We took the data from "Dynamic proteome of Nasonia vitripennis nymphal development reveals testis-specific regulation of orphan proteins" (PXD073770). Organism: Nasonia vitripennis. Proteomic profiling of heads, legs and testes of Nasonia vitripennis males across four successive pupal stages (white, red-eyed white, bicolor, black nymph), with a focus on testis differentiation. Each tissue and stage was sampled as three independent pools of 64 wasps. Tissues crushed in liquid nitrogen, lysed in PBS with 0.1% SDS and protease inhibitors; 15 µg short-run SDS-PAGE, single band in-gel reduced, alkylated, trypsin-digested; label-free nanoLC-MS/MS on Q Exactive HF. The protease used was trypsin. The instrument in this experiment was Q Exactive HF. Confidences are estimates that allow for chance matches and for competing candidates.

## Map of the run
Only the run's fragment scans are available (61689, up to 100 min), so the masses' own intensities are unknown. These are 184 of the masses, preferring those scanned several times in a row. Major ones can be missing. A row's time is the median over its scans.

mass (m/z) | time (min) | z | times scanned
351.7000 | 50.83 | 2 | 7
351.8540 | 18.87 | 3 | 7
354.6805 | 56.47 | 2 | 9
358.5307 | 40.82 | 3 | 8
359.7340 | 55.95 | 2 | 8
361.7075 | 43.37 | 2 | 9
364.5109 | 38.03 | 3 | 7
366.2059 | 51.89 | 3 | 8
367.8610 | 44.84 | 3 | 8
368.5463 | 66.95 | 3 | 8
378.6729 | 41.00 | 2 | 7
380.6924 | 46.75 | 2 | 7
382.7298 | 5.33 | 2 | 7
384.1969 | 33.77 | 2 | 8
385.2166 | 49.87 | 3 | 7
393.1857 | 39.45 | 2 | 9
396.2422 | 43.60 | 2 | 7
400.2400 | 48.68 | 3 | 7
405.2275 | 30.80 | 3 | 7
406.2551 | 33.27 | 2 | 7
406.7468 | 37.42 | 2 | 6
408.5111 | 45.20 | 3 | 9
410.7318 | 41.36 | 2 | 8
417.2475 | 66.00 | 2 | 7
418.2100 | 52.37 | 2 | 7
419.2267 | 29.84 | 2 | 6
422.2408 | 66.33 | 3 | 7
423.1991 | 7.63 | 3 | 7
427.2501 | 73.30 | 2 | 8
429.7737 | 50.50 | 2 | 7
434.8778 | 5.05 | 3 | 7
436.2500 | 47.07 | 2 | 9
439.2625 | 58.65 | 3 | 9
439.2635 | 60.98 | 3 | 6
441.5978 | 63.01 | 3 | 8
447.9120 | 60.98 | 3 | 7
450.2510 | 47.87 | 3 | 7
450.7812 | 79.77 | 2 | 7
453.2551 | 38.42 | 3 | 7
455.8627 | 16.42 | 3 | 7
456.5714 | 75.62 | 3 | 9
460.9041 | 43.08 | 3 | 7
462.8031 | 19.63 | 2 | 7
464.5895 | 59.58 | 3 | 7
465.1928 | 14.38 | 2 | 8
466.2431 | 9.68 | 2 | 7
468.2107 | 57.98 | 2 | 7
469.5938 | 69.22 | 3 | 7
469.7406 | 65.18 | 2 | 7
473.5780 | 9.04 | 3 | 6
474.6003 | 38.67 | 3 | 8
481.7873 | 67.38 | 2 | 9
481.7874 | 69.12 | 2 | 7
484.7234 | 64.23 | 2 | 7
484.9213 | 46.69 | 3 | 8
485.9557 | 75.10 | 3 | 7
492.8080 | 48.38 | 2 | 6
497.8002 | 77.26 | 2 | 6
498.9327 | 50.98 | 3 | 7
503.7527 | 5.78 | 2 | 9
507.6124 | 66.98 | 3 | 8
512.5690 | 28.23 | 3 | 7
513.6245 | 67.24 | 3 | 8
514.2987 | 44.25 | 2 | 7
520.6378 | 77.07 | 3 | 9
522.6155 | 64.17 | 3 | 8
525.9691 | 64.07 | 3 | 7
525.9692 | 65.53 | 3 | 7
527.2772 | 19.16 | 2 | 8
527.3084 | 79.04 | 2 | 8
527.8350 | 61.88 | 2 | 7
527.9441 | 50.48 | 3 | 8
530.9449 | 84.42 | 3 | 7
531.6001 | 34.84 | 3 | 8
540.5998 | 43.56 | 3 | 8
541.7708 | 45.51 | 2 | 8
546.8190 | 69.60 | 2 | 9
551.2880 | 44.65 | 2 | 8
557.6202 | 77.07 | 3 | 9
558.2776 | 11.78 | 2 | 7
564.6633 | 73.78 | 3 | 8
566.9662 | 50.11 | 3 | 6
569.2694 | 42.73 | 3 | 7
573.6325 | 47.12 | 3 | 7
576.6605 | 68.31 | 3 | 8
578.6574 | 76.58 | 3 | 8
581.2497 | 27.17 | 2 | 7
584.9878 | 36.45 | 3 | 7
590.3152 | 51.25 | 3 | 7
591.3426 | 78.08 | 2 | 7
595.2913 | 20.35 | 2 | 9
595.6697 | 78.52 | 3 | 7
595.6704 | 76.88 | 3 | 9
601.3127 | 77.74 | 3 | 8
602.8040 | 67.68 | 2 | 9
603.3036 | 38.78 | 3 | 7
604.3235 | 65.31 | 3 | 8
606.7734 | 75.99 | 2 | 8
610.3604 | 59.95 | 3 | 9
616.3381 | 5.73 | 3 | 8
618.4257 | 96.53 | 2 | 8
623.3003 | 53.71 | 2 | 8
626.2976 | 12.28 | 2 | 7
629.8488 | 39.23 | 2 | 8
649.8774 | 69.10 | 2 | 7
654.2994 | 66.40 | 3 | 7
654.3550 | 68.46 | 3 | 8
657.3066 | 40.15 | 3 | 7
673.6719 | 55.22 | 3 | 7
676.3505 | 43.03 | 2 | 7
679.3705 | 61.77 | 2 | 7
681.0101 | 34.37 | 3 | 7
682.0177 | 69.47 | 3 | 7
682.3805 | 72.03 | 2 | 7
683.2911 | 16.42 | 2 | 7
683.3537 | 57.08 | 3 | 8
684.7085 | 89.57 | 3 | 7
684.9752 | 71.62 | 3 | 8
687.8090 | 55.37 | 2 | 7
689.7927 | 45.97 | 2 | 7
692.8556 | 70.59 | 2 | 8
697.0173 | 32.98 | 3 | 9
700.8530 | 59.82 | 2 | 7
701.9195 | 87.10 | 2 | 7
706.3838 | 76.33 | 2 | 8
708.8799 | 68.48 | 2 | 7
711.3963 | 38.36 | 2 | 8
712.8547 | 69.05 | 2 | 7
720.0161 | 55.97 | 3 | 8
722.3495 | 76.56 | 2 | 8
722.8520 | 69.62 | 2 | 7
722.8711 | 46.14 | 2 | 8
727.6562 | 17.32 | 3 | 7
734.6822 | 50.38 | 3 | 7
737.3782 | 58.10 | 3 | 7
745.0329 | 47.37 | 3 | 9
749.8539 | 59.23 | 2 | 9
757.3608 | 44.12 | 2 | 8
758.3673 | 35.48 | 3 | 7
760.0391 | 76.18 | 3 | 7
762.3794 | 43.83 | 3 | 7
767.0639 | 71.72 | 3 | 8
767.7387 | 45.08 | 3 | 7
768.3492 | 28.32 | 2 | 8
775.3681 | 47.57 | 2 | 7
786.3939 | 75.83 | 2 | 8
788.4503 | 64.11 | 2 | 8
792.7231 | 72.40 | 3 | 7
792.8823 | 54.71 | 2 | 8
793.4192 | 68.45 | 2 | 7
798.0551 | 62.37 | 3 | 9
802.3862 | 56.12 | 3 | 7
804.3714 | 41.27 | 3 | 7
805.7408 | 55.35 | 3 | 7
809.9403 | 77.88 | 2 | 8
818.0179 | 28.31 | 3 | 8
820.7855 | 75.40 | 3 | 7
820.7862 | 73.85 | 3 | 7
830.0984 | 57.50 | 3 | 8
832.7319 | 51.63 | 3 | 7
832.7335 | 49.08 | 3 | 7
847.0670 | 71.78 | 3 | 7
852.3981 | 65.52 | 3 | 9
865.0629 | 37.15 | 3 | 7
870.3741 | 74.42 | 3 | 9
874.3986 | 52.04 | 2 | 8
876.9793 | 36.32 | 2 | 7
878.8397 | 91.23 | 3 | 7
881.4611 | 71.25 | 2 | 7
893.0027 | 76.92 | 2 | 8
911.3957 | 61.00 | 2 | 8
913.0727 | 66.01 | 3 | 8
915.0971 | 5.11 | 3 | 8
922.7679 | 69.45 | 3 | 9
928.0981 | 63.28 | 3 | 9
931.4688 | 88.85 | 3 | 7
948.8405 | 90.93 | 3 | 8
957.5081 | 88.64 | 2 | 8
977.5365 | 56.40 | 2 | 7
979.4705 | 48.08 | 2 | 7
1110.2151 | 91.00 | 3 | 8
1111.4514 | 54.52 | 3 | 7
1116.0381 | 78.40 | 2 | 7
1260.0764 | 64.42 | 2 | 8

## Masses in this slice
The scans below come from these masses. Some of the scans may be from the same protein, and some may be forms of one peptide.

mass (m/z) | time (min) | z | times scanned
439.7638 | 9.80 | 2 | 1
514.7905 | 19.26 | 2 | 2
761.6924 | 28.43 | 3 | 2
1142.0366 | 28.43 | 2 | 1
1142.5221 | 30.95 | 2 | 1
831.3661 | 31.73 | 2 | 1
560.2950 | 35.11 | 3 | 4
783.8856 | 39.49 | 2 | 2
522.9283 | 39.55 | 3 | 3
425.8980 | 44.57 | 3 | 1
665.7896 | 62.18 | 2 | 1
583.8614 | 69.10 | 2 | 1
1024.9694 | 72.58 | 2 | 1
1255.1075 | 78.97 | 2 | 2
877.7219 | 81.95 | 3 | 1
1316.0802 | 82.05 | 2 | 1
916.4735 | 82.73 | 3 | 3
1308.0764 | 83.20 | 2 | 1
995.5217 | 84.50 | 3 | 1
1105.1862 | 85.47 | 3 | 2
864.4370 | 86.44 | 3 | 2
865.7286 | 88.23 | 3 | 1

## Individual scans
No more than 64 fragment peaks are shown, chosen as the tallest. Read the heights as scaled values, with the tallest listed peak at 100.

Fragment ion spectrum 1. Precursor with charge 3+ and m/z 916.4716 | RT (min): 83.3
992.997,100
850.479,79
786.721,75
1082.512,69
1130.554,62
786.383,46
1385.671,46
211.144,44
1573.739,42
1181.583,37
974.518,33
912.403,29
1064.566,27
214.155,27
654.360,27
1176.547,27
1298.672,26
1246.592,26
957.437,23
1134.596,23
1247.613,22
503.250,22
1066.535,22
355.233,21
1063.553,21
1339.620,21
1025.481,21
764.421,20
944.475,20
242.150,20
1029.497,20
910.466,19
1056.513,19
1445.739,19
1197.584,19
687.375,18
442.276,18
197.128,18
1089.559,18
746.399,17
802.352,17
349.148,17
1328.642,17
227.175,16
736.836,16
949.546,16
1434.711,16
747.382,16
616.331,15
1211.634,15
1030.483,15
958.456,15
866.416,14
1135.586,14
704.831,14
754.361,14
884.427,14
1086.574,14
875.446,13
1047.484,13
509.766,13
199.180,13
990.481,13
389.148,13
Explained peaks: 214.155 -> a2; 242.150 -> b2; 355.233 -> b3; 746.399 -> b6-NH3; 910.466 -> precursor-H2O³⁺; 944.475 -> y17²⁺; 974.518 -> y8; 992.997 -> y18²⁺; 1066.535 -> y19²⁺; 1434.711 -> y13
Proposed sequence: QLLFNFPPDQITSSGQPFWSGPKR (prob. 90%)
Protein: E1 ubiquitin-activating enzyme (A0A7M7T829)
Likely interfering peptide: EC[Carbamidomethyl]VFSFDVPVPDVPAR, charge 2, m/z 917.44; its peaks: 389.148 -> b3; 442.276 -> y4; 654.360 -> y6; 850.479 -> y8; 949.546 -> y9; 1064.566 -> y10; 1211.634 -> y11; 1298.672 -> y12; 1445.739 -> y13

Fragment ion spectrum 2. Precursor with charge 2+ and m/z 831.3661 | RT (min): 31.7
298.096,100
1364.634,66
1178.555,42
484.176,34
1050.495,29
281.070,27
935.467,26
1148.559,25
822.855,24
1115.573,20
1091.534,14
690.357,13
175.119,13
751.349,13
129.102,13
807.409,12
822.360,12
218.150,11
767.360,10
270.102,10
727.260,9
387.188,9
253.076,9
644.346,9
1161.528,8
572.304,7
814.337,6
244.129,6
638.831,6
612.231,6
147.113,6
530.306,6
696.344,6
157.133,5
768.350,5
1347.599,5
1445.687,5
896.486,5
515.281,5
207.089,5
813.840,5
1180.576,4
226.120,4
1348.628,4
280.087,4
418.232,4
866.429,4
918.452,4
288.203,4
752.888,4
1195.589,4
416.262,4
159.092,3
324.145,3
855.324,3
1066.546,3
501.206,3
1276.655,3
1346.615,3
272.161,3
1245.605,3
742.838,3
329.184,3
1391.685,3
Explained peaks: 159.092 -> W immonium; 175.119 -> y1; 270.102 -> a2; 280.087 -> b2-H2O; 288.203 -> y2; 298.096 -> b2; 324.145 -> HW internal; 416.262 -> y3; 484.176 -> b3; 530.306 -> y4; 612.231 -> b4; 644.346 -> y5; 727.260 -> b5; 742.838 -> y11-NH3²⁺; 751.349 -> y11²⁺; 807.409 -> y6; 822.360 -> precursor-H2O²⁺; 822.855 -> precursor-NH3²⁺; 855.324 -> b6; 935.467 -> y7; 1050.495 -> y8; 1161.528 -> y9-NH3; 1178.555 -> y9; 1346.615 -> y10-H2O; 1347.599 -> y10-NH3; 1364.634 -> y10
Proposed sequence: C[Carbamidomethyl]HWQDQYNNQIR (prob. 99%)
Protein: E1 ubiquitin-activating enzyme (A0A7M7T829)
Likely interfering peptide: TGLDKGPQVGYEAEAK, charge 2, m/z 831.92; its peaks: 147.113 -> y1; 218.150 -> y2; 272.161 -> b3; 387.188 -> b4; 418.232 -> y4; 515.281 -> b5; 572.304 -> b6; 767.360 -> y7; 866.429 -> y8; 896.486 -> b9; 1091.534 -> y10; 1148.559 -> y11; 1245.605 -> b12; 1276.655 -> y12; 1391.685 -> y13; 1445.687 -> b14

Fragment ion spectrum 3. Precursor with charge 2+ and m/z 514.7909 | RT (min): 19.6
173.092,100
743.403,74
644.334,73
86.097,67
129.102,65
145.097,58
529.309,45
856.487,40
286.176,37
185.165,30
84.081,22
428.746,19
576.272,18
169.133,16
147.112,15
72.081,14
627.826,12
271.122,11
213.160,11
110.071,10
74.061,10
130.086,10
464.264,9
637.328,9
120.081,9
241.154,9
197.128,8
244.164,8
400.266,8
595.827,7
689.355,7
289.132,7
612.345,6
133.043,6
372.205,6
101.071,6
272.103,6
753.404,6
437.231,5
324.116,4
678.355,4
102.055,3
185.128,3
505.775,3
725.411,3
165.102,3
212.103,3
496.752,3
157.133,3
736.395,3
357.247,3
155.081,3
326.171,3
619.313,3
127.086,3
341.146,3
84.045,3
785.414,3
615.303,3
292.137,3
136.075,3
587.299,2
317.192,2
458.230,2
Explained peaks: 72.081 -> V immonium; 74.061 -> a1; 84.045 -> E-H2O immonium; 84.081 -> K-NH3 immonium; 86.097 -> L/I immonium; 102.055 -> E immonium; 129.102 -> y1-H2O; 130.086 -> y1-NH3; 145.097 -> a2; 147.112 -> y1; 155.081 -> b2-H2O; 157.133 -> AL-CO internal; 173.092 -> b2; 185.128 -> AL internal; 185.165 -> LV-CO internal; 213.160 -> LV internal; 244.164 -> y2; 286.176 -> b3; 372.205 -> y6²⁺; 400.266 -> y3; 428.746 -> y7²⁺; 464.264 -> y8²⁺; 529.309 -> y4; 644.334 -> y5; 743.403 -> y6; 785.414 -> b7; 856.487 -> y7
Proposed sequence: TALVDERPK (prob. 99%)
Protein: E1 ubiquitin-activating enzyme (A0A7M7T829)

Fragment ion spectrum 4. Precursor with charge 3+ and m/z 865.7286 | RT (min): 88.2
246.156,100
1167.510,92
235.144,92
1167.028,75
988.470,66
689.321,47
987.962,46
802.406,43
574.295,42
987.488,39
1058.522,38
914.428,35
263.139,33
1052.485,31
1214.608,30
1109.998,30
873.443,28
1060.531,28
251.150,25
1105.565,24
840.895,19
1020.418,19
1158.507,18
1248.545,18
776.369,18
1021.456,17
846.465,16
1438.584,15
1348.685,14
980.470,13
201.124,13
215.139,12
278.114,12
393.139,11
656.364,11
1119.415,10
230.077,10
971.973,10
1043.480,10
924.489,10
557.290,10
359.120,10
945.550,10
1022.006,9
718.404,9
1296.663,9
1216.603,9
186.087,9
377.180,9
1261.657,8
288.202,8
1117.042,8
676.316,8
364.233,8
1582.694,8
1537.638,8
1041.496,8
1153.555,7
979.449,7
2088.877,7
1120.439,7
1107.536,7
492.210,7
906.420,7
Explained peaks: 186.087 -> AN internal; 201.124 -> SL internal; 230.077 -> ND internal; 235.144 -> a2; 246.156 -> y2; 263.139 -> b2; 278.114 -> YN internal; 359.120 -> NDE internal; 377.180 -> b3; 393.139 -> YND internal; 492.210 -> b4; 574.295 -> y5; 676.316 -> y13²⁺; 689.321 -> y6; 776.369 -> y15²⁺; 802.406 -> y7; 840.895 -> y16²⁺; 873.443 -> y8; 914.428 -> y17²⁺; 979.449 -> y18-NH3²⁺; 987.488 -> y9; 987.962 -> y18²⁺; 988.470 -> y18²⁺ isotope; 1041.496 -> y10-NH3; 1043.480 -> y19-H2O²⁺; 1052.485 -> y19²⁺; 1058.522 -> y10; 1109.998 -> y20²⁺; 1158.507 -> y21-NH3²⁺; 1167.028 -> y21²⁺; 1214.608 -> y12; 1248.545 -> y22²⁺; 1438.584 -> b12; 1537.638 -> b13
Proposed sequence: VYNDEFFESLDGVANALDNVDAR with a sodium ion in place of a proton (+21.982 Da) (unlocalised) (prob. 90%)
Protein: E1 ubiquitin-activating enzyme (A0A7M7T829)

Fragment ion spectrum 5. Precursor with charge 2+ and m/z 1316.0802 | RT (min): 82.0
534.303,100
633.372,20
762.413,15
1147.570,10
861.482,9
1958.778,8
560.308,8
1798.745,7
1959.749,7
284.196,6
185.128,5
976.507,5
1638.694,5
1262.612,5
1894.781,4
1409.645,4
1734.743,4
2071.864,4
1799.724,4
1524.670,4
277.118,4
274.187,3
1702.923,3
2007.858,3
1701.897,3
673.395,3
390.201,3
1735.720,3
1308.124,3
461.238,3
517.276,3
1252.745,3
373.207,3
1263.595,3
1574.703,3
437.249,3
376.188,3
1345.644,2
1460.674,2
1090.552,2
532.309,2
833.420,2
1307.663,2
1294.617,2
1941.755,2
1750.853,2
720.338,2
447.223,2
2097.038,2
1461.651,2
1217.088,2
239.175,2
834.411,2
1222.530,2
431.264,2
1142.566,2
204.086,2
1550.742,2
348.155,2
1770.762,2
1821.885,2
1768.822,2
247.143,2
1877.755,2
Explained peaks: 185.128 -> b2; 247.143 -> VF internal; 274.187 -> y2; 277.118 -> FE internal; 284.196 -> b3; 376.188 -> VFE internal; 390.201 -> FEL internal; 431.264 -> b4; 437.249 -> y3; 517.276 -> y4-NH3; 532.309 -> a5; 534.303 -> y4; 560.308 -> b5; 633.372 -> y5; 673.395 -> b6; 762.413 -> y6; 833.420 -> b7; 861.482 -> y7; 976.507 -> y8; 1090.552 -> y9; 1147.570 -> y10; 1222.530 -> b10; 1262.612 -> y11; 1345.644 -> y12-CH4SO; 1409.645 -> y12; 1524.670 -> y13; 1574.703 -> y14-CH4SO; 1638.694 -> y14; 1734.743 -> y15-CH4SO; 1798.745 -> y15; 1941.755 -> y16-NH3; 1958.778 -> y16; 2007.858 -> y17-CH4SO; 2071.864 -> y17
Proposed sequence: ALVFELC[Carbamidomethyl]C[Carbamidomethyl]NDM[Oxidation]DGNDVEVPYVR (prob. 99%)
Protein: E1 ubiquitin-activating enzyme (A0A7M7T829)

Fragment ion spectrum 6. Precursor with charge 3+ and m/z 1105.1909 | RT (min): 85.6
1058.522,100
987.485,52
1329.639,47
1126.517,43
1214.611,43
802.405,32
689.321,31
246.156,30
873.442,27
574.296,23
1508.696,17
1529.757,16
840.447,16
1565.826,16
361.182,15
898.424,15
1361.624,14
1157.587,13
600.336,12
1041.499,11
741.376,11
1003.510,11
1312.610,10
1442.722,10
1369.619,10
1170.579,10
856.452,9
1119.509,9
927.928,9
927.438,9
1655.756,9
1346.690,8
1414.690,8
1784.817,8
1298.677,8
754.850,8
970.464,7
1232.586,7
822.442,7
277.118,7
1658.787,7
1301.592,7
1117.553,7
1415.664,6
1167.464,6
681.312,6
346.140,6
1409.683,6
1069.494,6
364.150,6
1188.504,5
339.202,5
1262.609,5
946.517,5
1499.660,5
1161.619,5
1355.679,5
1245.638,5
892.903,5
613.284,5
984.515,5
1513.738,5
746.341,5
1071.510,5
Compared with scan 4, this peptide measures about 718.39 Da heavier. The peaks in common include that scan's y2, y5, y6, y7, y8, y9, y10 and y12.
Explained peaks: 246.156 -> y2; 277.118 -> EF internal; 346.140 -> FES-H2O internal; 361.182 -> y3; 364.150 -> FES internal; 574.296 -> y5; 613.284 -> b6; 681.312 -> b12²⁺; 689.321 -> y6; 741.376 -> b7; 746.341 -> b13-NH3²⁺; 754.850 -> b13²⁺; 802.405 -> y7; 822.442 -> b8-H2O; 840.447 -> b8; 873.442 -> y8; 892.903 -> b15²⁺; 970.464 -> y9-NH3; 987.485 -> y9; 1003.510 -> b9; 1041.499 -> y19²⁺; 1058.522 -> y10; 1117.553 -> b10; 1119.509 -> b20-H2O²⁺; 1157.587 -> y11; 1214.611 -> y12; 1232.586 -> b11; 1312.610 -> y13-NH3; 1329.639 -> y13; 1361.624 -> b12; 1415.664 -> y25²⁺; 1442.722 -> y14; 1508.696 -> b13; 1529.757 -> y15; 1655.756 -> b14; 1658.787 -> y16; 1784.817 -> b15
Proposed sequence: VGPETEKVYNDEFFESLDGVANALDNVDAR (prob. 99%)
Protein: E1 ubiquitin-activating enzyme (A0A7M7T829)
Likely interfering peptide: YIEHAATC[Carbamidomethyl]GANILC[Carbamidomethyl]LQEGWPMPFAFC[Carbamidomethyl]TR, charge 3, m/z 1105.17; its peaks: 898.424 -> y7; 1126.517 -> y9; 1188.504 -> b11; 1301.592 -> b12; 1369.619 -> y11

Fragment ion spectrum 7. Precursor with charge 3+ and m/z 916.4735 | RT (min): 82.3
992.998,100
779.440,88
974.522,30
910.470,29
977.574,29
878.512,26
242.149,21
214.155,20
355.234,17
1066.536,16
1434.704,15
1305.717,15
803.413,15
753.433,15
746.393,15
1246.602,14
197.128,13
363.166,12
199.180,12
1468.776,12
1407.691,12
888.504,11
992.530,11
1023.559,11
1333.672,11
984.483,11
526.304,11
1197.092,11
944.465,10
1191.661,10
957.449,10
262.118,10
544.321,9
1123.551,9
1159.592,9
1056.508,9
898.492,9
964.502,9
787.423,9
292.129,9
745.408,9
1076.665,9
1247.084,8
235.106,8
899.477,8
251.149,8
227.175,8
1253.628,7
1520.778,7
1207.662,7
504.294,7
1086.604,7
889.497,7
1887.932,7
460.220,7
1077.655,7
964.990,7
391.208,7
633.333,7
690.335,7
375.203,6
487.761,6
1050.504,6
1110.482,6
Same precursor as scan 1. The peaks in common include that scan's b2, b3, y8, y13, y17²⁺, y18²⁺ and y19²⁺.
Explained peaks: 199.180 -> LL-CO internal; 214.155 -> a2; 227.175 -> LL internal; 242.149 -> b2; 262.118 -> FN internal; 355.234 -> b3; 375.203 -> LFN internal; 487.761 -> y8²⁺; 526.304 -> y5-H2O; 544.321 -> y5; 745.408 -> b6-H2O; 746.393 -> b6-NH3; 910.470 -> precursor-H2O³⁺; 944.465 -> y17²⁺; 974.522 -> y8; 984.483 -> y18-NH3²⁺; 992.998 -> y18²⁺; 1066.536 -> y19²⁺; 1123.551 -> y20²⁺; 1159.592 -> y10; 1197.092 -> y21²⁺; 1253.628 -> y22²⁺; 1333.672 -> y12; 1434.704 -> y13; 1887.932 -> y17
Proposed sequence: QLLFNFPPDQITSSGQPFWSGPKR (prob. 90%)
Protein: E1 ubiquitin-activating enzyme (A0A7M7T829)

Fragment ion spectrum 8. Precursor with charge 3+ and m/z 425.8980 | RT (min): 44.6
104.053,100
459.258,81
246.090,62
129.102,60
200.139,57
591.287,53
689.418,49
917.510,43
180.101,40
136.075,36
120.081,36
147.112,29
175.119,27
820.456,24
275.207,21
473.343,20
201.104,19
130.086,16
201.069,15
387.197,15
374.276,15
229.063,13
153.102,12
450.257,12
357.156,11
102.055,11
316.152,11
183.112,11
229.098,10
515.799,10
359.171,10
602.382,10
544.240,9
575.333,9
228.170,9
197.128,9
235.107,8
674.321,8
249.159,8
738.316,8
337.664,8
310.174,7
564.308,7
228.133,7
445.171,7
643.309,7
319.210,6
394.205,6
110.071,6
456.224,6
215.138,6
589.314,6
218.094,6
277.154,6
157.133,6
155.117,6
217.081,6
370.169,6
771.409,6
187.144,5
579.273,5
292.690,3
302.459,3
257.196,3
Explained peaks: 102.055 -> E immonium; 104.053 -> M immonium; 129.102 -> y1-H2O; 130.086 -> y1-NH3; 147.112 -> y1; 200.139 -> NL-CO internal; 201.104 -> PM-CO internal; 217.081 -> SE internal; 218.094 -> a2; 228.133 -> NL internal; 228.170 -> VK internal; 229.063 -> b2-NH3; 229.098 -> PM internal; 246.090 -> b2; 257.196 -> y2-H2O; 275.207 -> y2; 292.690 -> y5-H2O²⁺; 359.171 -> b3; 374.276 -> y3; 445.171 -> PMSE internal; 450.257 -> y8-H2O²⁺; 456.224 -> b4; 459.258 -> y8²⁺; 473.343 -> y4; 515.799 -> y9²⁺; 544.240 -> PMSEV internal; 564.308 -> y10-NH3²⁺; 602.382 -> y5; 643.309 -> PMSEVV internal; 689.418 -> y6; 820.456 -> y7; 917.510 -> y8
Proposed sequence: MNLPMSEVVKK (prob. 99%)
Protein: E1 ubiquitin-activating enzyme (A0A7M7T829)

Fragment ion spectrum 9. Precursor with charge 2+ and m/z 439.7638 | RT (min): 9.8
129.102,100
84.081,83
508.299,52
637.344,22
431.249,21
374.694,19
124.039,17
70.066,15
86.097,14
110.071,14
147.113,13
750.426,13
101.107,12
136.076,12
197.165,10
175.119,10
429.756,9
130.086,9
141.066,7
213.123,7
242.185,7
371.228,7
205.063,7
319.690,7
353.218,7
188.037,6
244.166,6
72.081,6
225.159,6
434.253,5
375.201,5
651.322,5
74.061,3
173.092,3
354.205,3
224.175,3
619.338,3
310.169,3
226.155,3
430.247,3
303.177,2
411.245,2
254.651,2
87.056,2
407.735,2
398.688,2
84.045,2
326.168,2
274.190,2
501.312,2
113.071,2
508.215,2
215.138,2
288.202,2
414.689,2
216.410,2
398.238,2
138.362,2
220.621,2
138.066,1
Explained peaks: 70.066 -> P immonium; 72.081 -> V immonium; 84.045 -> E-H2O immonium; 84.081 -> K-NH3 immonium; 86.097 -> L/I immonium; 101.107 -> a1; 110.071 -> H immonium; 175.119 -> y1; 224.175 -> b2-H2O; 225.159 -> b2-NH3; 242.185 -> b2; 254.651 -> y4²⁺; 274.190 -> y2; 303.177 -> b5²⁺; 310.169 -> y5-H2O²⁺; 353.218 -> b3-H2O; 354.205 -> b3-NH3; 371.228 -> b3; 411.245 -> y3; 431.249 -> precursor-NH3²⁺; 508.299 -> y4; 619.338 -> y5-H2O; 637.344 -> y5; 750.426 -> y6
Proposed sequence: KLEPHVR (prob. 99%)
Protein: E1 ubiquitin-activating enzyme (A0A7M7T829)

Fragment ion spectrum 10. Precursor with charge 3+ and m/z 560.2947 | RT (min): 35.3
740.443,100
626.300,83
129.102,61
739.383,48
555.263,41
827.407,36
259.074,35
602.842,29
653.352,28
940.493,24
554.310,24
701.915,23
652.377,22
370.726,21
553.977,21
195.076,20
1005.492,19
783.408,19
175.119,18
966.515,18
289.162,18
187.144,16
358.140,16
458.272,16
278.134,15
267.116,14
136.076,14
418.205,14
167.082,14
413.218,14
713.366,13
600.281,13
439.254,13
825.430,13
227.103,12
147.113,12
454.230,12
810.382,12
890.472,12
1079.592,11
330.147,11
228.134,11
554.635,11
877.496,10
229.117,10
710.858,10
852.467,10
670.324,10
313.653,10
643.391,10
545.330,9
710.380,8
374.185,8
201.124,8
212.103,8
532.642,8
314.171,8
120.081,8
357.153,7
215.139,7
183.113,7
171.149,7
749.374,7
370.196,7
Explained peaks: 175.119 -> y1; 278.134 -> y4²⁺; 289.162 -> y2; 313.653 -> y5²⁺; 370.196 -> y6²⁺; 374.185 -> b3; 418.205 -> y3; 454.230 -> NPEI internal; 555.263 -> y4; 600.281 -> b5; 626.300 -> y5; 653.352 -> y11²⁺; 713.366 -> b6; 739.383 -> y6; 810.382 -> b7-NH3; 827.407 -> b7; 852.467 -> y7; 940.493 -> b8; 966.515 -> y8; 1079.592 -> y9
Proposed sequence: KMNPEINIIAHENR (prob. 99%)
Protein: E1 ubiquitin-activating enzyme (A0A7M7T829)
Likely interfering peptide: QM[Oxidation]VVDVLHPGKPSVR, charge 3, m/z 559.98; its peaks: 458.272 -> y4; 643.391 -> y6; 740.443 -> y7; 877.496 -> y8

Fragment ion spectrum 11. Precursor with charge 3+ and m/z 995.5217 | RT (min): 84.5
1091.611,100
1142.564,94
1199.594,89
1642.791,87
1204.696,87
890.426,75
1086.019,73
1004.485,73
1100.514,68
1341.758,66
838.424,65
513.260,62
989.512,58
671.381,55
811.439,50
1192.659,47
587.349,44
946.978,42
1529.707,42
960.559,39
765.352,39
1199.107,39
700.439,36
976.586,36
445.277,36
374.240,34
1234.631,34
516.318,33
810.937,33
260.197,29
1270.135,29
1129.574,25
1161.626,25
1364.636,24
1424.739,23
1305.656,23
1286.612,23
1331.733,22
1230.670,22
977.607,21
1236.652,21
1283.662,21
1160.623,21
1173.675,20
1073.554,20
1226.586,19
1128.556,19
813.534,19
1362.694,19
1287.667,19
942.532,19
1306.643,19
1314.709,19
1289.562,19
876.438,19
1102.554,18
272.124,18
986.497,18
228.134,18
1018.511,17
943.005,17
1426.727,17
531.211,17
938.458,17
Explained peaks: 228.134 -> NL internal; 260.197 -> y2; 374.240 -> y3; 445.277 -> y4; 513.260 -> b4; 516.318 -> y5; 587.349 -> y6; 671.381 -> y12²⁺; 700.439 -> y7; 765.352 -> b13²⁺; 813.534 -> y8; 838.424 -> b7; 890.426 -> b15²⁺; 938.458 -> b16-NH3²⁺; 942.532 -> y17²⁺; 946.978 -> b16²⁺; 976.586 -> y9; 989.512 -> precursor-NH3³⁺; 1004.485 -> b17²⁺; 1073.554 -> y19²⁺; 1086.019 -> b18²⁺; 1091.611 -> y10; 1100.514 -> b9; 1142.564 -> b19²⁺; 1199.107 -> b20²⁺; 1199.594 -> b10; 1204.696 -> y11; 1234.631 -> b21²⁺; 1270.135 -> b22²⁺; 1286.612 -> b11; 1305.656 -> b23²⁺; 1341.758 -> y12; 1362.694 -> b24²⁺; 1529.707 -> b13; 1642.791 -> b14
Proposed sequence: RC[Carbamidomethyl]PVPLDFDVSNELHLDYIIAAANLK via the M+1 peak (prob. 99%)
Protein: E1 ubiquitin-activating enzyme (A0A7M7T829)

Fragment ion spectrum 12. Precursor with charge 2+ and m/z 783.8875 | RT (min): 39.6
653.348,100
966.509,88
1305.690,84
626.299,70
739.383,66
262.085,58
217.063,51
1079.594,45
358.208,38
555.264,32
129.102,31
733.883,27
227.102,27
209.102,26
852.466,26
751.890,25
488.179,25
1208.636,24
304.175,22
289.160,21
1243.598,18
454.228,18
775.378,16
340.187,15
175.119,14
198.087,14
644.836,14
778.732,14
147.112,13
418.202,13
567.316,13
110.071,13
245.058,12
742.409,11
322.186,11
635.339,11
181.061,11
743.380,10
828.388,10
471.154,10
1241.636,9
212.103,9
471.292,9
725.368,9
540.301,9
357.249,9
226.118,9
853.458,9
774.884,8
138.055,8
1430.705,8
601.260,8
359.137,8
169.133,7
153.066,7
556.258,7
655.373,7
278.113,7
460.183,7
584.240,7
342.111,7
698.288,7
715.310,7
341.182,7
Against scan 10, this peptide measures about 112.10 Da lighter. Shared peaks include scan 10's y3, y4, y5, y6, y7, y8, y9 and y11²⁺. Shifted by that mass: that scan's b3 to 262.085 (b2 here), b5 to 488.179 (b4 here), b6 to 601.260 (b5 here), b7 to 715.310 (b6 here), b8 to 828.388 (b7 here).
Explained peaks: 110.071 -> H immonium; 175.119 -> y1; 198.087 -> b2-CH4SO; 209.102 -> AH internal; 212.103 -> NP internal; 227.102 -> PE internal; 245.058 -> b2-NH3; 262.085 -> b2; 289.160 -> y2; 322.186 -> IAH internal; 340.187 -> PEI internal; 342.111 -> b3-NH3; 359.137 -> b3; 418.202 -> y3; 454.228 -> NPEI internal; 460.183 -> a4; 471.154 -> b4-NH3; 488.179 -> b4; 540.301 -> y9²⁺; 555.264 -> y4; 567.316 -> PEINI internal; 584.240 -> b5-NH3; 601.260 -> b5; 626.299 -> y5; 644.836 -> y11-NH3²⁺; 653.348 -> y11²⁺; 715.310 -> b6; 739.383 -> y6; 751.890 -> precursor-CH4SO²⁺; 774.884 -> precursor-H2O²⁺; 775.378 -> precursor-NH3²⁺; 828.388 -> b7; 852.466 -> y7; 966.509 -> y8; 1079.594 -> y9; 1208.636 -> y10; 1305.690 -> y11
Proposed sequence: M[Oxidation]NPEINIIAHENR (prob. 99%)
Protein: E1 ubiquitin-activating enzyme (A0A7M7T829)

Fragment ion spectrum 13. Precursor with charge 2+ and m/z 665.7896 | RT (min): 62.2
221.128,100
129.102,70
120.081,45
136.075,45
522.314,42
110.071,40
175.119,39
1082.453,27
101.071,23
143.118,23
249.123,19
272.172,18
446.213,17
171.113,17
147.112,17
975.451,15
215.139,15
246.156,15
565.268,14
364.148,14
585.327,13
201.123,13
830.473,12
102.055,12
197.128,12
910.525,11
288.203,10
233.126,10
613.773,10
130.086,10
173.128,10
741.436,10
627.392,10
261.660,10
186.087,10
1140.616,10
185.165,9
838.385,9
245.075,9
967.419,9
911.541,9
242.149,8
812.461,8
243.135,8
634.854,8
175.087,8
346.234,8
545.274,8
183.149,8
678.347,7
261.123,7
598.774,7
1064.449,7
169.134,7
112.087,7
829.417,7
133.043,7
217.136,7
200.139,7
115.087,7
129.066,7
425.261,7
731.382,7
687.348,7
Explained peaks: 102.055 -> E immonium; 112.087 -> R-NH3 immonium; 120.081 -> F immonium; 133.043 -> C(cam) immonium; 175.119 -> y1; 221.128 -> a2; 246.156 -> y2; 249.123 -> b2; 364.148 -> b3; 446.213 -> y3-H2O; 565.268 -> y4; 678.347 -> y5; 838.385 -> y6; 967.419 -> y7; 1064.449 -> y8-H2O; 1082.453 -> y8
Proposed sequence: TFDEC[Carbamidomethyl]ITW[Dioxidation]AR (prob. 90%)
Protein: E1 ubiquitin-activating enzyme (A0A7M7T829)

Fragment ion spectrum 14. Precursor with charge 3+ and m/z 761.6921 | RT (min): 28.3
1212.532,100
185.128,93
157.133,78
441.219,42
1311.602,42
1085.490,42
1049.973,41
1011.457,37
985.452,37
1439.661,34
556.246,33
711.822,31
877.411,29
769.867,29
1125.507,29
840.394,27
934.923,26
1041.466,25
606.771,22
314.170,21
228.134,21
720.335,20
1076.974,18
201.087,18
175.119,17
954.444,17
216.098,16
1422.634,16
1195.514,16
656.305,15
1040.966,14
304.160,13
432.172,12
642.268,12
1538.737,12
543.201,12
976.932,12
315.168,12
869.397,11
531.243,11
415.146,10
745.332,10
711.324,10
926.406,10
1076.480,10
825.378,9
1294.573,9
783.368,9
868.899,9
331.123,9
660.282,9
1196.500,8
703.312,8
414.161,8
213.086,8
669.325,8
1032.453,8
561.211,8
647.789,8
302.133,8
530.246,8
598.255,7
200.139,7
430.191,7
Explained peaks: 157.133 -> a2; 175.119 -> y1; 185.128 -> b2; 200.139 -> QV-CO internal; 201.087 -> AE internal; 216.098 -> SQ internal; 228.134 -> QV internal; 302.133 -> AET internal; 304.160 -> y2; 314.170 -> b3; 315.168 -> SQV internal; 331.123 -> DSQ internal; 430.191 -> DSQV internal; 432.172 -> TDSQ internal; 441.219 -> y3; 530.246 -> b5; 556.246 -> y4; 598.255 -> y11-NH3²⁺; 606.771 -> y11²⁺; 647.789 -> y12-NH3²⁺; 656.305 -> y12²⁺; 669.325 -> y5; 711.324 -> y13-H2O²⁺; 711.822 -> y13-NH3²⁺; 720.335 -> y13²⁺; 745.332 -> b7; 769.867 -> y14²⁺; 783.368 -> y6; 825.378 -> y15-NH3²⁺; 840.394 -> y7; 868.899 -> y16-NH3²⁺; 869.397 -> y16-NH3²⁺ isotope; 877.411 -> y16²⁺; 926.406 -> y17-NH3²⁺; 934.923 -> y17²⁺; 954.444 -> y8; 976.932 -> y18-NH3²⁺; 985.452 -> y18²⁺; 1011.457 -> y9; 1040.966 -> y19-H2O²⁺; 1041.466 -> y19-NH3²⁺; 1049.973 -> y19²⁺; 1076.480 -> y20-H2O²⁺; 1076.974 -> y20-NH3²⁺; 1085.490 -> y20²⁺; 1125.507 -> y10; 1195.514 -> y11-NH3; 1212.532 -> y11; 1294.573 -> y12-NH3; 1311.602 -> y12; 1422.634 -> y13-NH3; 1439.661 -> y13; 1538.737 -> y14
Proposed sequence: IAETDSQVQVSNGNGNIDHER (prob. 99%)
Protein: E1 ubiquitin-activating enzyme (A0A7M7T829)

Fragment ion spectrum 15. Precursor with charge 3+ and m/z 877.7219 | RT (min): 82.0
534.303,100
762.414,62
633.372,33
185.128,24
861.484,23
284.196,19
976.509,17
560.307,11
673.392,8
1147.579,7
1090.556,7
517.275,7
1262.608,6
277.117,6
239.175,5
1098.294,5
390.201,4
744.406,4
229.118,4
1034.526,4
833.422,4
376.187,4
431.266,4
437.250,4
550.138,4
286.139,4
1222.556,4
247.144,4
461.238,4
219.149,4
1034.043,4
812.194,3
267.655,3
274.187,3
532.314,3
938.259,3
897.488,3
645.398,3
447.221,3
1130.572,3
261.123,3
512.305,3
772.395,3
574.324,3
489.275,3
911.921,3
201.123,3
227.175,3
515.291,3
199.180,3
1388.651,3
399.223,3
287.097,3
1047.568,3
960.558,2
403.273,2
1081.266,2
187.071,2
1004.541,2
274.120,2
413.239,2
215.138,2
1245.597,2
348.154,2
The same neutral mass as scan 5, in a different charge state and at about the same time. The peaks in common include that scan's y4, y5, y6, y7, y8, y9, y10 and y11.
Explained peaks: 185.128 -> b2; 201.123 -> VE-CO internal; 219.149 -> VF-CO internal; 229.118 -> VE internal; 247.144 -> VF internal; 261.123 -> PY internal; 267.655 -> y4²⁺; 274.120 -> LC[Carbamidomethyl] internal; 274.187 -> y2; 277.117 -> FE internal; 284.196 -> b3; 287.097 -> DGN internal; 376.187 -> VFE internal; 390.201 -> FEL internal; 403.273 -> a4; 431.266 -> b4; 437.250 -> y3; 517.275 -> y4-NH3; 532.314 -> a5; 534.303 -> y4; 550.138 -> C[Carbamidomethyl]C[Carbamidomethyl]ND internal; 560.307 -> b5; 633.372 -> y5; 645.398 -> a6; 673.392 -> b6; 744.406 -> y6-H2O; 762.414 -> y6; 833.422 -> b7; 861.484 -> y7; 976.509 -> y8; 1090.556 -> y9; 1147.579 -> y10; 1262.608 -> y11
Proposed sequence: ALVFELC[Carbamidomethyl]C[Carbamidomethyl]NDM[Oxidation]DGNDVEVPYVR (prob. 99%)
Protein: E1 ubiquitin-activating enzyme (A0A7M7T829)

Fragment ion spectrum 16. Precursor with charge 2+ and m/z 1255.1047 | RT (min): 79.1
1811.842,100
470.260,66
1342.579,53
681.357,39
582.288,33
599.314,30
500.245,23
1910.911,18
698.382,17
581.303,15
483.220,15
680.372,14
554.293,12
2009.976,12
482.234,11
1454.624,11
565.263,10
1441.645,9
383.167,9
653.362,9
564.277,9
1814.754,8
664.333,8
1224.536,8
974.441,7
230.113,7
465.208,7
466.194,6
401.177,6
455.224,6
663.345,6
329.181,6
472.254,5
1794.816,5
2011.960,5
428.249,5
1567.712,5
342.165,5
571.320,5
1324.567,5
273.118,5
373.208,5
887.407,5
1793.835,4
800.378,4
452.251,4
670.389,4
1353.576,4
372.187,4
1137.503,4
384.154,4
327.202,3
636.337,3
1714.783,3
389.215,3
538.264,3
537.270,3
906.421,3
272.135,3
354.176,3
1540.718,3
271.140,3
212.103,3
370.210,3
Explained peaks: 212.103 -> TQ-H2O internal; 230.113 -> TQ internal; 273.118 -> b3; 327.202 -> QVV internal; 329.181 -> TQV internal; 373.208 -> y3; 383.167 -> b4-H2O; 384.154 -> b4-NH3; 401.177 -> b4; 428.249 -> TQVV internal; 452.251 -> y4-H2O; 470.260 -> y4; 472.254 -> a5; 482.234 -> b5-H2O; 483.220 -> b5-NH3; 500.245 -> b5; 571.320 -> a6; 581.303 -> b6-H2O; 582.288 -> b6-NH3; 599.314 -> b6; 670.389 -> a7; 680.372 -> b7-H2O; 681.357 -> b7-NH3; 698.382 -> b7; 800.378 -> y7; 887.407 -> y8; 906.421 -> y16²⁺; 974.441 -> y9; 1137.503 -> y10; 1224.536 -> y11; 1353.576 -> y12; 1454.624 -> y13; 1567.712 -> y14; 1714.783 -> y15; 1793.835 -> y16-H2O; 1794.816 -> y16-NH3; 1811.842 -> y16; 1910.911 -> y17; 2009.976 -> y18
Proposed sequence: GNTQVVVPFLTESYSSSQDPPEK (prob. 98%)
Protein: E1 ubiquitin-activating enzyme (A0A7M7T829)

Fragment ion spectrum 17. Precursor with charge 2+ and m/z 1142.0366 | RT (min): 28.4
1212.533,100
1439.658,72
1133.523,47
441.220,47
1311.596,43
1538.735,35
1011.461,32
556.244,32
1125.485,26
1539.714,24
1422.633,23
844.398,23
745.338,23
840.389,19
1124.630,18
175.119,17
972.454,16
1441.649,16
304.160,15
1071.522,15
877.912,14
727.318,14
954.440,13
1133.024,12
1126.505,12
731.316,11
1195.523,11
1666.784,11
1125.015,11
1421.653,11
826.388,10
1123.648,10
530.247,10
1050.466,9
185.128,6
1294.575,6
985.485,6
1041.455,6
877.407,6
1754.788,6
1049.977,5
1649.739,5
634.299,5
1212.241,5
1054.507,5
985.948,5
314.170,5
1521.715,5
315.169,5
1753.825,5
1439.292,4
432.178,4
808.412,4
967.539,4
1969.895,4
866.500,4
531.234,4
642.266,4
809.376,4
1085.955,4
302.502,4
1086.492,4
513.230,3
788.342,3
The same neutral mass as scan 14, in a different charge state and at about the same time. Shared peaks include scan 14's y9, y10, y11, y12, y13, y14, y16²⁺ and y19²⁺.
Explained peaks: 175.119 -> y1; 185.128 -> b2; 304.160 -> y2; 314.170 -> b3; 441.220 -> y3; 530.247 -> b5; 556.244 -> y4; 727.318 -> b7-H2O; 745.338 -> b7; 826.388 -> b8-H2O; 840.389 -> y7; 844.398 -> b8; 877.407 -> y16²⁺; 954.440 -> y8; 972.454 -> b9; 1011.461 -> y9; 1041.455 -> y19-NH3²⁺; 1049.977 -> y19²⁺; 1054.507 -> b10-NH3; 1071.522 -> b10; 1125.485 -> y10; 1133.024 -> precursor-H2O²⁺; 1133.523 -> precursor-NH3²⁺; 1195.523 -> y11-NH3; 1212.533 -> y11; 1294.575 -> y12-NH3; 1311.596 -> y12; 1421.653 -> y13-H2O; 1422.633 -> y13-NH3; 1439.658 -> y13; 1521.715 -> y14-NH3; 1538.735 -> y14; 1649.739 -> y15-NH3; 1666.784 -> y15; 1753.825 -> y16; 1969.895 -> y18
Proposed sequence: IAETDSQVQVSNGNGNIDHER (prob. 99%)
Protein: E1 ubiquitin-activating enzyme (A0A7M7T829)

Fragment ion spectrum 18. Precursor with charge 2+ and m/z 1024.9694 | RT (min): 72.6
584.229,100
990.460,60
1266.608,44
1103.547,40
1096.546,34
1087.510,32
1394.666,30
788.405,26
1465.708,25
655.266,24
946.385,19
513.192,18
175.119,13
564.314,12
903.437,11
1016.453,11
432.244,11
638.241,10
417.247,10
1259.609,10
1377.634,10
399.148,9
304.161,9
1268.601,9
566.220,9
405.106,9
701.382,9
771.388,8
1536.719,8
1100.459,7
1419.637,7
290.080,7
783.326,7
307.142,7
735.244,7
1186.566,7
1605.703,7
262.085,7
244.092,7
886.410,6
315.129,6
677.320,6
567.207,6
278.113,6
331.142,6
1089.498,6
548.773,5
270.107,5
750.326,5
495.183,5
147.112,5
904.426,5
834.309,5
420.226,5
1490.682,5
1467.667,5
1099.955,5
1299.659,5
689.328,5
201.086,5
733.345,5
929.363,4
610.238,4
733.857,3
Explained peaks: 175.119 -> y1; 201.086 -> AE internal; 244.092 -> EN internal; 270.107 -> b3; 304.161 -> y2; 315.129 -> AEN internal; 399.148 -> b4; 417.247 -> y3; 495.183 -> b5-H2O; 513.192 -> b5; 564.314 -> y4; 566.220 -> b6-H2O; 567.207 -> b6-NH3; 584.229 -> b6; 638.241 -> b7-NH3; 655.266 -> b7; 689.328 -> y11-NH3²⁺; 701.382 -> y5; 733.345 -> y12²⁺; 771.388 -> y6-NH3; 783.326 -> b8; 788.405 -> y6; 886.410 -> y7-NH3; 903.437 -> y7; 929.363 -> b9-NH3; 946.385 -> b9; 990.460 -> y8; 1016.453 -> precursor-NH3²⁺; 1103.547 -> y9; 1266.608 -> y10; 1377.634 -> y11-NH3; 1394.666 -> y11; 1465.708 -> y12; 1536.719 -> y13
Proposed sequence: [Gln->pyro-Glu]-QSAENAAQYISDSHFIER (prob. 99%)
Protein: E1 ubiquitin-activating enzyme (A0A7M7T829)

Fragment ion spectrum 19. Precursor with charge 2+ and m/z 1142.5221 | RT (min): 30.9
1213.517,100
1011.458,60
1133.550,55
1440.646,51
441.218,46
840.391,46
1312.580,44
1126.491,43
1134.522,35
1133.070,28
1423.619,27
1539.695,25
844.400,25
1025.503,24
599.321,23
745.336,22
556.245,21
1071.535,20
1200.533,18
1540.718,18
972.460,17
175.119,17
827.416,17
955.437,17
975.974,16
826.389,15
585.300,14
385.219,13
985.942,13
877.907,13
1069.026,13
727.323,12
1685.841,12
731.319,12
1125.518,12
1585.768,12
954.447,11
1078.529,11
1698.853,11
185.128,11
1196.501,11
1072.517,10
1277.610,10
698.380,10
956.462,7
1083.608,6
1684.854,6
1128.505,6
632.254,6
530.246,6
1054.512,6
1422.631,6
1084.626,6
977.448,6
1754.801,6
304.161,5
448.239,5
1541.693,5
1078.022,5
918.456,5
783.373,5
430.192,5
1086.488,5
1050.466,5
Relative to scan 17, this peptide measures about 0.97 Da heavier. Shared peaks include scan 17's b10, y1, y2, y3, y4, y7, y8 and y9. Moved by the same mass: that scan's y11 to 1213.517, y12 to 1312.580, y13 to 1440.646, y14 to 1539.695, y16 to 1754.801.
Explained peaks: 175.119 -> y1; 185.128 -> b2; 304.161 -> y2; 430.192 -> DSQV internal; 441.218 -> y3; 530.246 -> b5; 556.245 -> y4; 727.323 -> b7-H2O; 745.336 -> b7; 783.373 -> y6; 826.389 -> b8-H2O; 840.391 -> y7; 844.400 -> b8; 877.907 -> y16²⁺; 954.447 -> y8; 955.437 -> b9-NH3; 972.460 -> b9; 985.942 -> y18²⁺; 1011.458 -> y9; 1050.466 -> y19²⁺; 1054.512 -> b10-NH3; 1071.535 -> b10; 1126.491 -> y10; 1196.501 -> y11-NH3; 1213.517 -> y11; 1312.580 -> y12; 1422.631 -> y13-H2O; 1423.619 -> y13-NH3; 1440.646 -> y13; 1539.695 -> y14; 1754.801 -> y16
Proposed sequence: IAETDSQVQVSN[Deamidated]GNGNIDHER (prob. 95%)
Protein: E1 ubiquitin-activating enzyme (A0A7M7T829)

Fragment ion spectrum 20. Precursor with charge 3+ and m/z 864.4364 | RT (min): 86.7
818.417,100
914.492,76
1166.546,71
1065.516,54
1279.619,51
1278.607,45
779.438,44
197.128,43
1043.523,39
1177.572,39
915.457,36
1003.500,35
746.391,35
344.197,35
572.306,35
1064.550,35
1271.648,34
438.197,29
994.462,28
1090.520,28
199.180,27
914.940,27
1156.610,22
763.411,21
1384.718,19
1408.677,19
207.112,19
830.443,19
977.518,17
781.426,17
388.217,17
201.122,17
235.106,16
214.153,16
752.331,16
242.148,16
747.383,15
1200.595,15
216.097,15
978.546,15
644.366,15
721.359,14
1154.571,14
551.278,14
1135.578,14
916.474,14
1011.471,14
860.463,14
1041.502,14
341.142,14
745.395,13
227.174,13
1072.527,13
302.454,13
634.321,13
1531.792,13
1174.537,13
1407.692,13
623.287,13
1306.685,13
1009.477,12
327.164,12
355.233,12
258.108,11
Relative to scan 1, this peptide measures about 156.11 Da lighter. The peaks in common include scan 1's b2 and b3. Moved by the same mass, divided by the ion's charge: that scan's y8 to 818.417 (y7 here), y13 to 1278.607 (y12 here), y18²⁺ to 914.940 (y17²⁺ here).
Explained peaks: 214.153 -> a2; 242.148 -> b2; 341.142 -> PDQ internal; 355.233 -> b3; 388.217 -> y4; 438.197 -> PPDQ internal; 551.278 -> PPDQI internal; 721.359 -> y6; 745.395 -> b6-H2O; 746.391 -> b6-NH3; 763.411 -> b6; 818.417 -> y7; 860.463 -> b7; 914.940 -> y17²⁺; 1003.500 -> y9; 1072.527 -> b9; 1090.520 -> y10; 1166.546 -> y21-H2O²⁺; 1177.572 -> y11; 1200.595 -> b10; 1278.607 -> y12; 1279.619 -> y12 isotope
Proposed sequence: QLLFNFPPDQITSSGQPFWSGPK (prob. 99%)
Protein: E1 ubiquitin-activating enzyme (A0A7M7T829)

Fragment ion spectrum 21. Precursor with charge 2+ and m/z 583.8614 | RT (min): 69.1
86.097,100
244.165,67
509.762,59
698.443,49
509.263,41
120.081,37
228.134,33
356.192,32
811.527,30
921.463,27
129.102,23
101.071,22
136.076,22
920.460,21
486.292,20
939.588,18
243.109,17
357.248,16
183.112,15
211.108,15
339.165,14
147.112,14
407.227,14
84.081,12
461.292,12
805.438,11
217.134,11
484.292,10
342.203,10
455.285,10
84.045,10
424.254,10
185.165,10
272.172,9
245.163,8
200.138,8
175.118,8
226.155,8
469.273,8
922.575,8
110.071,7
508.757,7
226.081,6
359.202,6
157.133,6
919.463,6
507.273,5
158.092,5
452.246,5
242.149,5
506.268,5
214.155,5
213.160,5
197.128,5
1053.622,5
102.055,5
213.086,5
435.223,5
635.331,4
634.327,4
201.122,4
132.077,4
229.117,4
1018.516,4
Explained peaks: 84.045 -> E-H2O immonium; 84.081 -> K-NH3 immonium; 86.097 -> L/I immonium; 101.071 -> Q immonium; 102.055 -> E immonium; 129.102 -> y1-H2O; 147.112 -> y1; 185.165 -> LV-CO internal; 200.138 -> a2; 201.122 -> VE-CO internal; 211.108 -> b2-NH3; 213.160 -> LV internal; 214.155 -> QL-CO internal; 226.155 -> y2-H2O; 228.134 -> b2; 229.117 -> VE internal; 242.149 -> QL internal; 243.109 -> NQ internal; 244.165 -> y2; 339.165 -> b3-NH3; 342.203 -> LVE internal; 356.192 -> b3; 357.248 -> y3; 452.246 -> b4-NH3; 455.285 -> LLVE internal; 461.292 -> y8-H2O²⁺; 469.273 -> b4; 486.292 -> y4; 698.443 -> y6; 811.527 -> y7; 939.588 -> y8; 1053.622 -> y9
Proposed sequence: LNQLLVELPK (prob. 99%)
Protein: E1 ubiquitin-activating enzyme (A0A7M7T829)

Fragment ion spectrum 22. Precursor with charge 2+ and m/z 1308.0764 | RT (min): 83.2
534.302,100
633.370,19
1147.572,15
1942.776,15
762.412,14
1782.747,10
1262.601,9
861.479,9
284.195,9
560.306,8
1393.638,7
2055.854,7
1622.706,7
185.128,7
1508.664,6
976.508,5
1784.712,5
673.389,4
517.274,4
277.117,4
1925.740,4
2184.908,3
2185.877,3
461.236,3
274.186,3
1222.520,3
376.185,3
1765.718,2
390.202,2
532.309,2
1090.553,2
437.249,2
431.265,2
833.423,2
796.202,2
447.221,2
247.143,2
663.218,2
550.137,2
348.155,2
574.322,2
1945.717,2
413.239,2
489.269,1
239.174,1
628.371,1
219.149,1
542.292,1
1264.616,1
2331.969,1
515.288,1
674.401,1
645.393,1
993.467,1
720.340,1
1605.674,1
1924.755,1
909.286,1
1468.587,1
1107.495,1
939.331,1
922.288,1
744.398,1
Compared with scan 15, this peptide measures about 16.01 Da lighter. Shared peaks include scan 15's y4, y5, y6, y7, y8, y9, y10 and y11.
Explained peaks: 185.128 -> b2; 219.149 -> VF-CO internal; 247.143 -> VF internal; 274.186 -> y2; 277.117 -> FE internal; 284.195 -> b3; 376.185 -> VFE internal; 390.202 -> FEL internal; 431.265 -> b4; 437.249 -> y3; 489.269 -> LVFE internal; 517.274 -> y4-NH3; 532.309 -> a5; 534.302 -> y4; 542.292 -> b5-H2O; 550.137 -> C[Carbamidomethyl]C[Carbamidomethyl]ND internal; 560.306 -> b5; 633.370 -> y5; 645.393 -> a6; 673.389 -> b6; 744.398 -> y6-H2O; 762.412 -> y6; 833.423 -> b7; 861.479 -> y7; 976.508 -> y8; 1090.553 -> y9; 1107.495 -> b9; 1147.572 -> y10; 1222.520 -> b10; 1262.601 -> y11; 1393.638 -> y12; 1468.587 -> b12; 1508.664 -> y13; 1605.674 -> y14-NH3; 1622.706 -> y14; 1765.718 -> y15-NH3; 1782.747 -> y15; 1924.755 -> y16-H2O; 1925.740 -> y16-NH3; 1942.776 -> y16; 2055.854 -> y17; 2184.908 -> y18; 2331.969 -> y19
Proposed sequence: ALVFELC[Carbamidomethyl]C[Carbamidomethyl]NDMDGNDVEVPYVR (prob. 99%)
Protein: E1 ubiquitin-activating enzyme (A0A7M7T829)

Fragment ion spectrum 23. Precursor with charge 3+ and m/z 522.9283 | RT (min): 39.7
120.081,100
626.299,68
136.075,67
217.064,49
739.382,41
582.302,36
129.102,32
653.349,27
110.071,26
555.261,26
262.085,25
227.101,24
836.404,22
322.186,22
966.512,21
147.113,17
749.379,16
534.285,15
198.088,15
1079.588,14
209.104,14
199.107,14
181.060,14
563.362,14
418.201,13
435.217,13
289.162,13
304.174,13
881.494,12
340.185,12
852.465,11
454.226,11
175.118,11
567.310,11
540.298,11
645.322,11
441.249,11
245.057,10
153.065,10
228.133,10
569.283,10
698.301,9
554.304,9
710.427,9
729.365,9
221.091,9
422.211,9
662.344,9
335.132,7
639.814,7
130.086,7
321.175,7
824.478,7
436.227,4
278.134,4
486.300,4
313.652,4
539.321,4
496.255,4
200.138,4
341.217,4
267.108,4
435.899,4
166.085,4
The same neutral mass as scan 12, in a different charge state and at about the same time. Shared peaks include scan 12's y4, y5, y6, y7, y8, y9, y9²⁺ and y11²⁺.
Explained peaks: 110.071 -> H immonium; 175.118 -> y1; 198.088 -> b2-CH4SO; 245.057 -> b2-NH3; 262.085 -> b2; 278.134 -> y4²⁺; 289.162 -> y2; 313.652 -> y5²⁺; 322.186 -> IAH internal; 340.185 -> PEI internal; 341.217 -> INI internal; 418.201 -> y3; 435.899 -> y11³⁺; 454.226 -> NPEI internal; 540.298 -> y9²⁺; 555.261 -> y4; 567.310 -> PEINI internal; 626.299 -> y5; 639.814 -> b11²⁺; 653.349 -> y11²⁺; 739.382 -> y6; 852.465 -> y7; 966.512 -> y8; 1079.588 -> y9
Proposed sequence: M[Oxidation]NPEINIIAHENR (prob. 99%)
Protein: E1 ubiquitin-activating enzyme (A0A7M7T829)

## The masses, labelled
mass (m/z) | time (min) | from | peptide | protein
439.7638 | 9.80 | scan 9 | KLEPHVR | E1 ubiquitin-activating enzyme (A0A7M7T829)
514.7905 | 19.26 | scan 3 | TALVDERPK | E1 ubiquitin-activating enzyme (A0A7M7T829)
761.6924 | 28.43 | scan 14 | IAETDSQVQVSNGNGNIDHER | E1 ubiquitin-activating enzyme (A0A7M7T829)
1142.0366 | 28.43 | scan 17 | IAETDSQVQVSNGNGNIDHER | E1 ubiquitin-activating enzyme (A0A7M7T829)
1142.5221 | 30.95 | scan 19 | IAETDSQVQVSN[Deamidated]GNGNIDHER | E1 ubiquitin-activating enzyme (A0A7M7T829)
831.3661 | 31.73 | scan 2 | C[Carbamidomethyl]HWQDQYNNQIR | E1 ubiquitin-activating enzyme (A0A7M7T829)
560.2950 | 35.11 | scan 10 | KMNPEINIIAHENR | E1 ubiquitin-activating enzyme (A0A7M7T829)
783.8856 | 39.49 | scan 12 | M[Oxidation]NPEINIIAHENR | E1 ubiquitin-activating enzyme (A0A7M7T829)
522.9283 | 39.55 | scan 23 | M[Oxidation]NPEINIIAHENR | E1 ubiquitin-activating enzyme (A0A7M7T829)
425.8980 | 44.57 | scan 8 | MNLPMSEVVKK | E1 ubiquitin-activating enzyme (A0A7M7T829)
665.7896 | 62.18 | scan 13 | TFDEC[Carbamidomethyl]ITW[Dioxidation]AR | E1 ubiquitin-activating enzyme (A0A7M7T829)
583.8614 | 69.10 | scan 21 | LNQLLVELPK | E1 ubiquitin-activating enzyme (A0A7M7T829)
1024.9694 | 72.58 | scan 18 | [Gln->pyro-Glu]-QSAENAAQYISDSHFIER | E1 ubiquitin-activating enzyme (A0A7M7T829)
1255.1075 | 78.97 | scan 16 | GNTQVVVPFLTESYSSSQDPPEK | E1 ubiquitin-activating enzyme (A0A7M7T829)
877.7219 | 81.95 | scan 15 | ALVFELC[Carbamidomethyl]C[Carbamidomethyl]NDM[Oxidation]DGNDVEVPYVR | E1 ubiquitin-activating enzyme (A0A7M7T829)
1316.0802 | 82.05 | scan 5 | ALVFELC[Carbamidomethyl]C[Carbamidomethyl]NDM[Oxidation]DGNDVEVPYVR | E1 ubiquitin-activating enzyme (A0A7M7T829)
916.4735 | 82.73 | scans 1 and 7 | QLLFNFPPDQITSSGQPFWSGPKR | E1 ubiquitin-activating enzyme (A0A7M7T829)
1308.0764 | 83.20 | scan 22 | ALVFELC[Carbamidomethyl]C[Carbamidomethyl]NDMDGNDVEVPYVR | E1 ubiquitin-activating enzyme (A0A7M7T829)
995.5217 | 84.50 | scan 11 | RC[Carbamidomethyl]PVPLDFDVSNELHLDYIIAAANLK via the M+1 peak | E1 ubiquitin-activating enzyme (A0A7M7T829)
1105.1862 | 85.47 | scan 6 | VGPETEKVYNDEFFESLDGVANALDNVDAR | E1 ubiquitin-activating enzyme (A0A7M7T829)
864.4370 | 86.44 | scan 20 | QLLFNFPPDQITSSGQPFWSGPK | E1 ubiquitin-activating enzyme (A0A7M7T829)
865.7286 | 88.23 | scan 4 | VYNDEFFESLDGVANALDNVDAR, carrying a sodium ion in place of a proton (+21.982 Da) at an undetermined site | E1 ubiquitin-activating enzyme (A0A7M7T829)

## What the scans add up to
- Scans 1, 2, 3, 4, 5, 6, 7, 8, 9, 10, 11, 12, 13, 14, 15, 16, 17, 18, 19, 20, 21, 22 and 23: 17 peptides of E1 ubiquitin-activating enzyme (A0A7M7T829). These scans cover residues 534-577, 601-623, 654-671, 689-768, 803-833, 1003-1013 and 1018-1046 of its 1050 residues.